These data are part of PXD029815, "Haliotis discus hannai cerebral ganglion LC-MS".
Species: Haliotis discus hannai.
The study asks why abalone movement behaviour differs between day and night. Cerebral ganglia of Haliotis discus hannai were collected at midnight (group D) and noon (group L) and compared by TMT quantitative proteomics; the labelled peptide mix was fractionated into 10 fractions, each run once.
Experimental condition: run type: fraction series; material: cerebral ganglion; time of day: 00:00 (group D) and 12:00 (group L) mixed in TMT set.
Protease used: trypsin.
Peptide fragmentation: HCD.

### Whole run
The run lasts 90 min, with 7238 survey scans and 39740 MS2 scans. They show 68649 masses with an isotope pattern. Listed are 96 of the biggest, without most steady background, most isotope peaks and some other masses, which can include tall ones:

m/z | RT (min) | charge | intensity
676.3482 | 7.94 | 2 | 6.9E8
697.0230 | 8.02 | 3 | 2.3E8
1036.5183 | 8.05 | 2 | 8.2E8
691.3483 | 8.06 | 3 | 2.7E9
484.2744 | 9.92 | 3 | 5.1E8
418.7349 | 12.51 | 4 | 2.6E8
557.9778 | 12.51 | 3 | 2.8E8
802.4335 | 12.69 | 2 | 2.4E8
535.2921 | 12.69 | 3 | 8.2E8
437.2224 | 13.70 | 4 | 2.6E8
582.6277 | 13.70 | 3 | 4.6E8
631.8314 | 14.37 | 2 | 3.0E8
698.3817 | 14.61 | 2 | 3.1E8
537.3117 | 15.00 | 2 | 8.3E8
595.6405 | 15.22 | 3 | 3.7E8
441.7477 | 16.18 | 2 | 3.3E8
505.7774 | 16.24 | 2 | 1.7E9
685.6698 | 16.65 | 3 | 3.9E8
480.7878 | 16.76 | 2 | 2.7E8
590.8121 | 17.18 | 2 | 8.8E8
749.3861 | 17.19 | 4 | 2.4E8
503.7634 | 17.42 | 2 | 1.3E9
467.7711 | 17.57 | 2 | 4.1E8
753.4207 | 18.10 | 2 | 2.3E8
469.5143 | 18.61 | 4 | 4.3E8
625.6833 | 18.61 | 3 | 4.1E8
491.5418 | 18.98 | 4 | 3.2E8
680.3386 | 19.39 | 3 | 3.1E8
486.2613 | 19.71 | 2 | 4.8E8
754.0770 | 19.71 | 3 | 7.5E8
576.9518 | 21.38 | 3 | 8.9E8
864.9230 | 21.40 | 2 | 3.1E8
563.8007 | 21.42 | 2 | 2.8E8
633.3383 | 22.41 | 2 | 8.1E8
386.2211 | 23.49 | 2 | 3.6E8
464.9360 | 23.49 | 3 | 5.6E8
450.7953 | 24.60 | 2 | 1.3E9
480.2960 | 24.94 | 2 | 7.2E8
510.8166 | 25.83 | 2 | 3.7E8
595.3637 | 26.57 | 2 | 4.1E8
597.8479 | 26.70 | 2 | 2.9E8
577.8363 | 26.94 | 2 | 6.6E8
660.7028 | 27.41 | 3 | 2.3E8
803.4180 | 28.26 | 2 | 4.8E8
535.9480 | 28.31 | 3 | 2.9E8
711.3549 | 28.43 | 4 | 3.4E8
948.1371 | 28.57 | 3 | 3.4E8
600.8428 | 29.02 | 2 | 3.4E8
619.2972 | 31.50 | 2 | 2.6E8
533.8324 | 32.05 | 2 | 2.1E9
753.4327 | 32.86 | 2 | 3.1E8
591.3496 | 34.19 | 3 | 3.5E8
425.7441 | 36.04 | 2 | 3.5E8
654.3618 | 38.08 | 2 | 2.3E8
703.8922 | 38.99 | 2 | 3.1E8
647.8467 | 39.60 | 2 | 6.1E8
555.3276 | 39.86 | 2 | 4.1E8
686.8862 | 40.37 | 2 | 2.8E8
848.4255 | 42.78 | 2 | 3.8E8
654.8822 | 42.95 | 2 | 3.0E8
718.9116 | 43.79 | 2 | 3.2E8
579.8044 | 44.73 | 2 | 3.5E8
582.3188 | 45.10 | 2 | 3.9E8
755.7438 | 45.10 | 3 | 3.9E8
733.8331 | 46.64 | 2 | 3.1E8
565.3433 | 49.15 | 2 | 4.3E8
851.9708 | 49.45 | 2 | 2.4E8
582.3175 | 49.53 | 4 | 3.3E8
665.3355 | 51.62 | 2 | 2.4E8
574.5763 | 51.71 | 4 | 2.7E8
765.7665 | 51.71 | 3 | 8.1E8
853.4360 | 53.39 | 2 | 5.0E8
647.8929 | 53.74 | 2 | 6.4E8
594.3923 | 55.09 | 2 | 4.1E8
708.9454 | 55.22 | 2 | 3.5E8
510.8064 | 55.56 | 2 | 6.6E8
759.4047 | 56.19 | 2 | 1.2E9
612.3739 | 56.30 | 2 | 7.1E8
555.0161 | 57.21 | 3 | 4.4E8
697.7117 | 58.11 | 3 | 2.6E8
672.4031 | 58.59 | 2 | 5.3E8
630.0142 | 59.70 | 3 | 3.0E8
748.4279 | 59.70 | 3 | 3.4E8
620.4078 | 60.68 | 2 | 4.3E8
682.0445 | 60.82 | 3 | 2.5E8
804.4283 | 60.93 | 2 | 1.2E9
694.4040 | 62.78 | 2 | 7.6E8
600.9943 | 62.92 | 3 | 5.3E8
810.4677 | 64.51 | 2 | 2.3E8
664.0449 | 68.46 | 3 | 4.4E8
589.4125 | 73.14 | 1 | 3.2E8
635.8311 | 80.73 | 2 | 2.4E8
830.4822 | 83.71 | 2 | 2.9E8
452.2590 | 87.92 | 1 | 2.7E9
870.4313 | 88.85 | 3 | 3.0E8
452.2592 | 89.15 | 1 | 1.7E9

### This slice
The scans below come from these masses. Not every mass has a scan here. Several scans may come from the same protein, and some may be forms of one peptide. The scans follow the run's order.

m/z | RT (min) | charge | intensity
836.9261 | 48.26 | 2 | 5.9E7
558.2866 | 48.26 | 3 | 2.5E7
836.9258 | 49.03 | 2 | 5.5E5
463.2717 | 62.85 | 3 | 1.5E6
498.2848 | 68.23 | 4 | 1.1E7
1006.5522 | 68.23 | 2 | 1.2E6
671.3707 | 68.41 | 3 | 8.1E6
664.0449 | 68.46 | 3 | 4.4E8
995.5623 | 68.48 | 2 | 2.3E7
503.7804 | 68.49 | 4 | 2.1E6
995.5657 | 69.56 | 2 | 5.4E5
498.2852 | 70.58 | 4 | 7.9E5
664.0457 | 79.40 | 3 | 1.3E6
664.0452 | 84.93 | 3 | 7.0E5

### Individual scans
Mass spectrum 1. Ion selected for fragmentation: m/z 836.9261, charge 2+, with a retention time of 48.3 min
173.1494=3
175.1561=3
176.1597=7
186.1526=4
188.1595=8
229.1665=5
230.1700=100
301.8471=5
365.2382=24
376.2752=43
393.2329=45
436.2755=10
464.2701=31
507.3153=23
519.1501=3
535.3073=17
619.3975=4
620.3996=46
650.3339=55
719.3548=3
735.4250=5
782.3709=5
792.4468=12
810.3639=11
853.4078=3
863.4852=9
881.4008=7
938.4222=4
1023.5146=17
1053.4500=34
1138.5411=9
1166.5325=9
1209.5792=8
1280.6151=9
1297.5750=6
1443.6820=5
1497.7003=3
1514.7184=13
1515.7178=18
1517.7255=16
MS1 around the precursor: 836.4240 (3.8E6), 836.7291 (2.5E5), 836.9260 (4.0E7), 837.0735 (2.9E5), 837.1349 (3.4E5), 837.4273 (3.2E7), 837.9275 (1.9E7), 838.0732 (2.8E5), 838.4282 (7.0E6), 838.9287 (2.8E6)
Top hit: (tmt)-YAADC(cam)AGDLMK(tmt)
Assignment confidence: 0.99
Could also be: none found
From: Hemocyanin type 1 (A0A7R6RYX0, Haliotis discus)
Peak identities: 376.2752 y1, 507.3153 y2, 620.3996 y3, 735.4250 y4, 792.4468 y5, 863.4852 y6, 1023.5146 y7, 1138.5411 y8, 1209.5792 y9, 1280.6151 y10, 393.2329 b1, 464.2701 b2, 535.3073 b3, 650.3339 b4, 810.3639 b5, 881.4008 b6, 938.4222 b7, 1053.4500 b8, 1166.5325 b9, 1297.5750 b10, 365.2382 a1, 436.2755 a2, 782.3709 a5, 853.4078 a6, 230.1700 cleaved tag

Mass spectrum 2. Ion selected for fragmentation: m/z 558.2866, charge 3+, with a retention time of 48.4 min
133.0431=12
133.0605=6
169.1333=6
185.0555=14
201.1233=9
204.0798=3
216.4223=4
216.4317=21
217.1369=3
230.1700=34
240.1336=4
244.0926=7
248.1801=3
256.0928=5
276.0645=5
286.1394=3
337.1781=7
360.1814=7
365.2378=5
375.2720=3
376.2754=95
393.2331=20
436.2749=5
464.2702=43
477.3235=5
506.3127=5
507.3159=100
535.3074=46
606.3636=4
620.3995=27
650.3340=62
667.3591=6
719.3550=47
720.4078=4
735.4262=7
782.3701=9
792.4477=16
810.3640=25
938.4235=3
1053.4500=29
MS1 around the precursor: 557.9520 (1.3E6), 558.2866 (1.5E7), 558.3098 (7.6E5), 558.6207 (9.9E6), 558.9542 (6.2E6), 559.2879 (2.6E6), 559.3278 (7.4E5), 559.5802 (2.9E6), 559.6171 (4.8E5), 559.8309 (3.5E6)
Same neutral mass as scan 1, at another charge and at about the same time. The peaks in common include scan 1's b5, b7, b8, y1, y2, y3, y4 and y5.
Top hit: (tmt)-YAADC(cam)AGDLMK(tmt)
Assignment confidence: 0.99
Could also be: none found
From: Hemocyanin type 1 (A0A7R6RYX0, Haliotis discus)
Peak identities: 376.2754 y1, 507.3159 y2, 620.3995 y3, 735.4262 y4, 792.4477 y5, 393.2331 b1, 464.2702 b2, 535.3074 b3, 650.3340 b4, 810.3640 b5, 938.4235 b7, 1053.4500 b8, 365.2378 a1, 436.2749 a2, 782.3701 a5, 244.0926 int AGD, 276.0645 int DC(cam), 286.1394 int GDL, 133.0431 immonium C(cam), 230.1700 cleaved tag

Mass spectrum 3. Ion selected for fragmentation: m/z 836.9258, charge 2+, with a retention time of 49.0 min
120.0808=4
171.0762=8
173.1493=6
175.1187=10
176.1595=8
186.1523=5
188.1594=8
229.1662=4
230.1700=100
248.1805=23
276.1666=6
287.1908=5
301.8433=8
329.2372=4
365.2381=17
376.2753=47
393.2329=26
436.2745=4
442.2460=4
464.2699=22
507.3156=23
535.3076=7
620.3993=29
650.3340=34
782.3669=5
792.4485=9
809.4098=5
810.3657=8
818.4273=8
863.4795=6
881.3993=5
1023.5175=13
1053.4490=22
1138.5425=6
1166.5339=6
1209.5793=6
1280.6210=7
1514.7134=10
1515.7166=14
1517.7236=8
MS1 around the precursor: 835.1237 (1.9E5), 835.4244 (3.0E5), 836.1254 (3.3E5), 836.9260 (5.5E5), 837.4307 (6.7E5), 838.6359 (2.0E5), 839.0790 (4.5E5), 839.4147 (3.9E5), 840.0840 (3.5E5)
Same precursor as scan 1. The peaks in common include scan 1's y2, y3, y5, y6, y7, y8, y9 and y10.
Top hit: (tmt)-YAADC(cam)AGDLMK(tmt)
Assignment confidence: 0.99
Could also be: none found
From: Hemocyanin type 1 (A0A7R6RYX0, Haliotis discus)
Peak identities: 376.2753 y1, 507.3156 y2, 620.3993 y3, 792.4485 y5, 863.4795 y6, 1023.5175 y7, 1138.5425 y8, 1209.5793 y9, 1280.6210 y10, 393.2329 b1, 464.2699 b2, 535.3076 b3, 650.3340 b4, 810.3657 b5, 881.3993 b6, 1053.4490 b8, 1166.5339 b9, 365.2381 a1, 436.2745 a2, 782.3669 a5, 230.1700 cleaved tag

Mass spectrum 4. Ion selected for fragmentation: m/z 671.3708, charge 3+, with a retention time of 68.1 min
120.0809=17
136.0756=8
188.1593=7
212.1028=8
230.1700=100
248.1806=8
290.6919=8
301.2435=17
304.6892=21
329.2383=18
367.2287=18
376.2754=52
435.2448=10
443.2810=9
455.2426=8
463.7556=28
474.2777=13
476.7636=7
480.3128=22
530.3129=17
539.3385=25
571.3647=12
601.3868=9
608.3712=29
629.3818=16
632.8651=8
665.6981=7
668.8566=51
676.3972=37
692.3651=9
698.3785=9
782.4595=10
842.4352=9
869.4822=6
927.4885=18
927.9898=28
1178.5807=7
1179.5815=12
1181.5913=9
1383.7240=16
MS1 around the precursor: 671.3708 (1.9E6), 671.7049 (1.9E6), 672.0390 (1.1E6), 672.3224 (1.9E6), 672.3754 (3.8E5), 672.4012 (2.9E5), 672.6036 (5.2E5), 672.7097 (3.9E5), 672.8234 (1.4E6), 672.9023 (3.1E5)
Top hit: (tmt)-VNSVPNIVFDHYK(tmt) with a sodium ion in place of a proton (+21.982 Da); the site is not settled
Assignment confidence: 0.90
Could also be: none found
From: Hemocyanin type 1 (A0A7R6RYX0, Haliotis discus)
Peak identities: 376.2754 y1, 539.3385 y2, 676.3972 y3, 1383.7240 y9, 692.3651 y9++, 842.4352 y12++, 329.2383 b1, 443.2810 b2, 530.3129 b3, 629.3818 b4, 301.2435 a1, 601.3868 a4, 665.6981 p-NH3+++, 120.0809 immonium F, 136.0756 immonium Y, 230.1700 cleaved tag

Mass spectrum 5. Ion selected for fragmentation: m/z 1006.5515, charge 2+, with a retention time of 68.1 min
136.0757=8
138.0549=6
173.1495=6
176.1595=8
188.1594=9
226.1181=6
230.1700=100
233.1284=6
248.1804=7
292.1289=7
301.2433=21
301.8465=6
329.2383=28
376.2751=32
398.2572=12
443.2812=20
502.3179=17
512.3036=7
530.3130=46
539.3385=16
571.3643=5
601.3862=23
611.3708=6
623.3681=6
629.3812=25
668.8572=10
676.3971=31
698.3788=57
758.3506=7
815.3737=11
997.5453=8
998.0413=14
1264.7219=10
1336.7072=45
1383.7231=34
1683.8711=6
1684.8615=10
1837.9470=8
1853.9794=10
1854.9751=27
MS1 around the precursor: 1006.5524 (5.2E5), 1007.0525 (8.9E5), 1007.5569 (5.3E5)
Same neutral mass as scan 4, at another charge and at about the same time. Shared peaks include scan 4's b1, b2, b3, b4, y1, y2, y3 and y9.
Top hit: (tmt)-VNSVPNIVFDHYK(tmt) plus a sodium ion in place of a proton (+21.982 Da), site not determined
Assignment confidence: 0.90
Could also be: none found
From: Hemocyanin type 1 (A0A7R6RYX0, Haliotis discus)
Peak identities: 376.2751 y1, 539.3385 y2, 676.3971 y3, 1383.7231 y9, 1683.8711 y12, 329.2383 b1, 443.2812 b2, 530.3130 b3, 629.3812 b4, 1336.7072 b10, 512.3036 b3-H2O, 611.3708 b4-H2O, 301.2433 a1, 502.3179 a3, 601.3862 a4, 997.5453 p-H2O++, 998.0413 p-NH3++, 136.0757 immonium Y, 230.1700 cleaved tag, 1684.8615 y12 13C

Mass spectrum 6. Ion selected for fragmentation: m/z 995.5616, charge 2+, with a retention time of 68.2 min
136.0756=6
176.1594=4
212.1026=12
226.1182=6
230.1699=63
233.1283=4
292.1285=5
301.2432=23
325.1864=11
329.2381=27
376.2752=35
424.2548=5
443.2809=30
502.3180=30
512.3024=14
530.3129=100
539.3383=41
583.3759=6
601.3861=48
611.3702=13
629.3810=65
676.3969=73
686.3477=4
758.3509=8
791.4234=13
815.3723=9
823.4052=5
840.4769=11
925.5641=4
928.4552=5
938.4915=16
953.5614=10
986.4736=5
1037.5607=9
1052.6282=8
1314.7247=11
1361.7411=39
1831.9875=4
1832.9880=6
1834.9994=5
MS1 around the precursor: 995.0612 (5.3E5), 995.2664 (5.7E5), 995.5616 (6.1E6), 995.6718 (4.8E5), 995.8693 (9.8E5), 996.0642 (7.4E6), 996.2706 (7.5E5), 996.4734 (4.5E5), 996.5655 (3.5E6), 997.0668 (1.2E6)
Against scan 5, this peptide measures about 21.98 Da lighter. Recurring here: scan 5's b1, b2, b3, b4, y1, y2 and y3. Shifted by that mass: scan 5's b10 to 1314.7247, y9 to 1361.7411.
Top hit: (tmt)-VNSVPNIVFDHYK(tmt)
Assignment confidence: 0.99
Could also be: none found
From: Hemocyanin type 1 (A0A7R6RYX0, Haliotis discus)
Peak identities: 376.2752 y1, 539.3383 y2, 676.3969 y3, 791.4234 y4, 938.4915 y5, 1037.5607 y6, 1361.7411 y9, 329.2381 b1, 443.2809 b2, 530.3129 b3, 629.3810 b4, 840.4769 b6, 953.5614 b7, 1052.6282 b8, 1314.7247 b10, 512.3024 b3-H2O, 611.3702 b4-H2O, 301.2432 a1, 502.3180 a3, 601.3861 a4, 925.5641 a7, 212.1026 int PN, 325.1864 int PNI, 424.2548 int VPNI, 686.3477 int PNIVFD, 136.0756 immonium Y, 230.1699 cleaved tag

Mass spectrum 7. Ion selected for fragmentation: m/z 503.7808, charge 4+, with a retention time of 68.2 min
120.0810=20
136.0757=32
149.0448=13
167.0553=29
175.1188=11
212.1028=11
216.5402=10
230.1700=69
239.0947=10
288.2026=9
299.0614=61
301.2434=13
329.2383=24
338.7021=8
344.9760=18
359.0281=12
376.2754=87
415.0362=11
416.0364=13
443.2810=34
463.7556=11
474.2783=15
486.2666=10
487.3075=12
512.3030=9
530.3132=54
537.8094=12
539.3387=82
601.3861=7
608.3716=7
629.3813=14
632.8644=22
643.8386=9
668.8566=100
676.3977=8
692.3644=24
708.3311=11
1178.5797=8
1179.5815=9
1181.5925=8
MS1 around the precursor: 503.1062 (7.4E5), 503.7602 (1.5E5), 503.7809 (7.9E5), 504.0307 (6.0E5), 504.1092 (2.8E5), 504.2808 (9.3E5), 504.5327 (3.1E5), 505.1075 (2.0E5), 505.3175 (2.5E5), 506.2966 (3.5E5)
Same neutral mass as scan 4, at another charge and at about the same time. The peaks in common include scan 4's b1, b2, b3, b4, y1, y2, y3 and y9++.
Top hit: (tmt)-VNSVPNIVFDHYK(tmt) with a sodium ion in place of a proton (+21.982 Da); the site is not settled
Assignment confidence: 0.90
Could also be: none found
From: Hemocyanin type 1 (A0A7R6RYX0, Haliotis discus)
Peak identities: 376.2754 y1, 539.3387 y2, 676.3977 y3, 338.7021 y3++, 643.8386 y8++, 692.3644 y9++, 329.2383 b1, 443.2810 b2, 530.3132 b3, 629.3813 b4, 512.3030 b3-H2O, 301.2434 a1, 601.3861 a4, 212.1028 int PN, 708.3311 int PNIVFD(na), 120.0810 immonium F, 136.0757 immonium Y, 230.1700 cleaved tag

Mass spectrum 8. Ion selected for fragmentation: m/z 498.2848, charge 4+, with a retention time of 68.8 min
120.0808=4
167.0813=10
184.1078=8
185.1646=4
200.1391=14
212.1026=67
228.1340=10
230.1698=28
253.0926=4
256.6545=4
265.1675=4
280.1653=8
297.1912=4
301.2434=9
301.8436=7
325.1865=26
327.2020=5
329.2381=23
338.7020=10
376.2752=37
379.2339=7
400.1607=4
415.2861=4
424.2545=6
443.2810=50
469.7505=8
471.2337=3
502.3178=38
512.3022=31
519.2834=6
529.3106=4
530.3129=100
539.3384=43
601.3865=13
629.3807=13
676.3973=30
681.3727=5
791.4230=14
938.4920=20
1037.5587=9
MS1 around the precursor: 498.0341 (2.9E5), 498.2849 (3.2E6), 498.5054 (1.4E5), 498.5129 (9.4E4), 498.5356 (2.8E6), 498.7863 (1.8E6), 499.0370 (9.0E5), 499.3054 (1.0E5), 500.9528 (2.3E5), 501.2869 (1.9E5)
Same neutral mass as scan 6, in a different charge state. Shared peaks include that scan's b3, b4, y1, y2, y3, y4, y5 and y6.
Top hit: (tmt)-VNSVPNIVFDHYK(tmt)
Assignment confidence: 0.99
Could also be: none found
From: Hemocyanin type 1 (A0A7R6RYX0, Haliotis discus)
Peak identities: 376.2752 y1, 539.3384 y2, 676.3973 y3, 338.7020 y3++, 791.4230 y4, 938.4920 y5, 469.7505 y5++, 1037.5587 y6, 519.2834 y6++, 681.3727 y9++, 329.2381 b1, 443.2810 b2, 530.3129 b3, 629.3807 b4, 512.3022 b3-H2O, 301.2434 a1, 415.2861 a2, 502.3178 a3, 601.3865 a4, 184.1078 int PN-CO, 200.1391 int NI-CO, 212.1026 int PN, 228.1340 int NI, 253.0926 int DH, 325.1865 int PNI, 327.2020 int NIV, 400.1607 int FDH, 424.2545 int VPNI, 120.0808 immonium F, 230.1698 cleaved tag

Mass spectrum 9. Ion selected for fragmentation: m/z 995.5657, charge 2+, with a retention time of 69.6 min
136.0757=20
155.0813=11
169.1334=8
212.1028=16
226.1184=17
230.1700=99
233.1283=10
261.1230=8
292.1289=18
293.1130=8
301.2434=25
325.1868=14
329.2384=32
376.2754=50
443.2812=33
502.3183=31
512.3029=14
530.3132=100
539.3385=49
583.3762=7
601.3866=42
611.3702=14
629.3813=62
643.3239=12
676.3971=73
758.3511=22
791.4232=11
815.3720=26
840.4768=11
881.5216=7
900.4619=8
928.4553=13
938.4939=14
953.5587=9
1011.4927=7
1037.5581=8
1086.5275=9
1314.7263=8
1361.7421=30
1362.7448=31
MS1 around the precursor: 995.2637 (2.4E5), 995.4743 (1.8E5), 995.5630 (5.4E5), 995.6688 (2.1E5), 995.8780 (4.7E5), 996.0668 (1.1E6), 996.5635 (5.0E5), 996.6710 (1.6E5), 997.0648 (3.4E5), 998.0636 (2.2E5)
Same neutral mass as scan 8, in a different charge state. The peaks in common include scan 8's b3, b4, y1, y2, y3, y4, y5 and y6.
Top hit: (tmt)-VNSVPNIVFDHYK(tmt)
Assignment confidence: 0.99
Could also be: none found
From: Hemocyanin type 1 (A0A7R6RYX0, Haliotis discus)
Peak identities: 376.2754 y1, 539.3385 y2, 676.3971 y3, 791.4232 y4, 938.4939 y5, 1037.5581 y6, 1361.7421 y9, 329.2384 b1, 443.2812 b2, 530.3132 b3, 629.3813 b4, 840.4768 b6, 953.5587 b7, 1314.7263 b10, 512.3029 b3-H2O, 611.3702 b4-H2O, 301.2434 a1, 502.3183 a3, 601.3866 a4, 212.1028 int PN, 325.1868 int PNI, 136.0757 immonium Y, 230.1700 cleaved tag, 1362.7448 y9 13C

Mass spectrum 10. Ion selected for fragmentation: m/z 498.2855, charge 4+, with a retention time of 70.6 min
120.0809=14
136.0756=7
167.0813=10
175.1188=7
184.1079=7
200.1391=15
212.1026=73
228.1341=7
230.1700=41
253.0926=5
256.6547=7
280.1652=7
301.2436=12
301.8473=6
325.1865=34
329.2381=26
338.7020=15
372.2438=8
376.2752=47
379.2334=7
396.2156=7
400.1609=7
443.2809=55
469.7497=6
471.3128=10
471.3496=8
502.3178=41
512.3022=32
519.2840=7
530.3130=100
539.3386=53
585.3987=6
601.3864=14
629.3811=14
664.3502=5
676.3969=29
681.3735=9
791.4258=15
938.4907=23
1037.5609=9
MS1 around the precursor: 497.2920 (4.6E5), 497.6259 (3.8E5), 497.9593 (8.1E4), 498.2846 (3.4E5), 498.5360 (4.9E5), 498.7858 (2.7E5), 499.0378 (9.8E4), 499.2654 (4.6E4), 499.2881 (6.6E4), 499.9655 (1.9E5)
The same precursor as scan 8, but 2 min later. Recurring here: scan 8's y3, y3++, y4, y5, y5++, y6, y6++ and y9++.
Top hit: (tmt)-VNSVPNIVFDHYK(tmt)
Assignment confidence: 0.99
Could also be: none found
From: Hemocyanin type 1 (A0A7R6RYX0, Haliotis discus)
Peak identities: 376.2752 y1, 539.3386 y2, 676.3969 y3, 338.7020 y3++, 791.4258 y4, 396.2156 y4++, 938.4907 y5, 469.7497 y5++, 1037.5609 y6, 519.2840 y6++, 681.3735 y9++, 329.2381 b1, 443.2809 b2, 530.3130 b3, 629.3811 b4, 512.3022 b3-H2O, 301.2436 a1, 502.3178 a3, 601.3864 a4, 184.1079 int PN-CO, 200.1391 int NI-CO, 212.1026 int PN, 228.1341 int NI, 253.0926 int DH, 325.1865 int PNI, 400.1609 int FDH, 120.0809 immonium F, 136.0756 immonium Y, 230.1700 cleaved tag

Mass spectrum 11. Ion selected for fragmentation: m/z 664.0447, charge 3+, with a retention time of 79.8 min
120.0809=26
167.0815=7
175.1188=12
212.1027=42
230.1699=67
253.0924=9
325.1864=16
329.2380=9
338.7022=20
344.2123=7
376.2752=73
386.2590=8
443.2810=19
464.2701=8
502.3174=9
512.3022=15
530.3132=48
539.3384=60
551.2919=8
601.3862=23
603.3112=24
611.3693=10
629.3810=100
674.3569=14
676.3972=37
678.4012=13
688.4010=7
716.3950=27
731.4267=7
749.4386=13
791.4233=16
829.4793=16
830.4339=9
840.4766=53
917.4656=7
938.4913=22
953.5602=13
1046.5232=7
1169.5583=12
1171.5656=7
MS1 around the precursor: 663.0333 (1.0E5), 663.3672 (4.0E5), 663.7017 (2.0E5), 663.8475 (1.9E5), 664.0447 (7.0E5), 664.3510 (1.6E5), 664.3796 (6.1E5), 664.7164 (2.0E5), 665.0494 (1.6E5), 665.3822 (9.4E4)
The same neutral mass as scan 10, at another charge, but 9 min later. Shared peaks include scan 10's b3, b4, y1, y2, y3, y3++, y4 and y5.
Top hit: (tmt)-VNSVPNIVFDHYK(tmt)
Assignment confidence: 0.99
Could also be: none found
From: Hemocyanin type 1 (A0A7R6RYX0, Haliotis discus)
Peak identities: 376.2752 y1, 539.3384 y2, 676.3972 y3, 338.7022 y3++, 791.4233 y4, 938.4913 y5, 329.2380 b1, 443.2810 b2, 530.3132 b3, 629.3810 b4, 840.4766 b6, 953.5602 b7, 512.3022 b3-H2O, 611.3693 b4-H2O, 502.3174 a3, 601.3862 a4, 212.1027 int PN, 253.0924 int DH, 325.1864 int PNI, 120.0809 immonium F, 230.1699 cleaved tag

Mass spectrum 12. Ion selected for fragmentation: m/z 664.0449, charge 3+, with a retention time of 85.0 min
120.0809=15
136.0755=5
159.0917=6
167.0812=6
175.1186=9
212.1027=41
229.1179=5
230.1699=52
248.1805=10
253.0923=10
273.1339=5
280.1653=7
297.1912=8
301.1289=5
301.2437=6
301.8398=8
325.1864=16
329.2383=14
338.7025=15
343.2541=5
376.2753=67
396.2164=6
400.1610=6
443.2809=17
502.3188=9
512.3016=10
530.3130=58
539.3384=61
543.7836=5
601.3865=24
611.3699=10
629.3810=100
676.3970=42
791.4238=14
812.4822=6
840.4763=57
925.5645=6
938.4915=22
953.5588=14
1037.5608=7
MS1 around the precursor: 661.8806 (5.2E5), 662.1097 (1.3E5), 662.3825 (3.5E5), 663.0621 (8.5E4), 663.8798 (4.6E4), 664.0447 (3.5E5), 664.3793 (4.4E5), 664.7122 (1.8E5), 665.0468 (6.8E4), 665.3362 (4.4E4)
The same neutral mass as scan 10, at another charge, but 14 min later. The peaks in common include that scan's y1, y2, y3, y3++, y4, y4++, y5 and y6.
Top hit: (tmt)-VNSVPNIVFDHYK(tmt)
Assignment confidence: 0.99
Could also be: none found
From: Hemocyanin type 1 (A0A7R6RYX0, Haliotis discus)
Peak identities: 376.2753 y1, 539.3384 y2, 676.3970 y3, 338.7025 y3++, 791.4238 y4, 396.2164 y4++, 938.4915 y5, 1037.5608 y6, 329.2383 b1, 443.2809 b2, 530.3130 b3, 629.3810 b4, 840.4763 b6, 953.5588 b7, 512.3016 b3-H2O, 611.3699 b4-H2O, 301.2437 a1, 502.3188 a3, 601.3865 a4, 812.4822 a6, 925.5645 a7, 212.1027 int PN, 253.0923 int DH, 273.1339 int HY-CO, 301.1289 int HY, 325.1864 int PNI, 400.1610 int FDH, 120.0809 immonium F, 136.0755 immonium Y, 230.1699 cleaved tag

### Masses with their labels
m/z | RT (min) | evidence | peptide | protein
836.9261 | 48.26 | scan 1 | (tmt)-YAADC(cam)AGDLMK(tmt) | Hemocyanin type 1 (A0A7R6RYX0)
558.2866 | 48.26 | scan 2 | (tmt)-YAADC(cam)AGDLMK(tmt) | Hemocyanin type 1 (A0A7R6RYX0)
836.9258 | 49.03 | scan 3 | (tmt)-YAADC(cam)AGDLMK(tmt) | Hemocyanin type 1 (A0A7R6RYX0)
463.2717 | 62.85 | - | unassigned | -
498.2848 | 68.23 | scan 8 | (tmt)-VNSVPNIVFDHYK(tmt) | Hemocyanin type 1 (A0A7R6RYX0)
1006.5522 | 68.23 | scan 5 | (tmt)-VNSVPNIVFDHYK(tmt) with a sodium ion in place of a proton (+21.982 Da); the site is not settled | Hemocyanin type 1 (A0A7R6RYX0)
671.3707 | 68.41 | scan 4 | (tmt)-VNSVPNIVFDHYK(tmt), carrying a sodium ion in place of a proton (+21.982 Da) at an undetermined site | Hemocyanin type 1 (A0A7R6RYX0)
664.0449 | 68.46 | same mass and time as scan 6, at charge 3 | (tmt)-VNSVPNIVFDHYK(tmt) | Hemocyanin type 1 (A0A7R6RYX0)
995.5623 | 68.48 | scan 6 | (tmt)-VNSVPNIVFDHYK(tmt) | Hemocyanin type 1 (A0A7R6RYX0)
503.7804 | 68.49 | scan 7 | (tmt)-VNSVPNIVFDHYK(tmt) + a sodium ion in place of a proton (+21.982 Da) (site open) | Hemocyanin type 1 (A0A7R6RYX0)
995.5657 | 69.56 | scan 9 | (tmt)-VNSVPNIVFDHYK(tmt) | Hemocyanin type 1 (A0A7R6RYX0)
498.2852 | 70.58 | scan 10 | (tmt)-VNSVPNIVFDHYK(tmt) | Hemocyanin type 1 (A0A7R6RYX0)
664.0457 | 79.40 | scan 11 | (tmt)-VNSVPNIVFDHYK(tmt) | Hemocyanin type 1 (A0A7R6RYX0)
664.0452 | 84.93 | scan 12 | (tmt)-VNSVPNIVFDHYK(tmt) | Hemocyanin type 1 (A0A7R6RYX0)

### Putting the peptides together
- Scans 1, 2, 3, 4, 5, 6, 7, 8, 9, 10, 11 and 12: 2 peptides of Hemocyanin type 1 (A0A7R6RYX0, Haliotis discus). These scans cover residues 3151-3161 and 3180-3192 of its 3420 residues.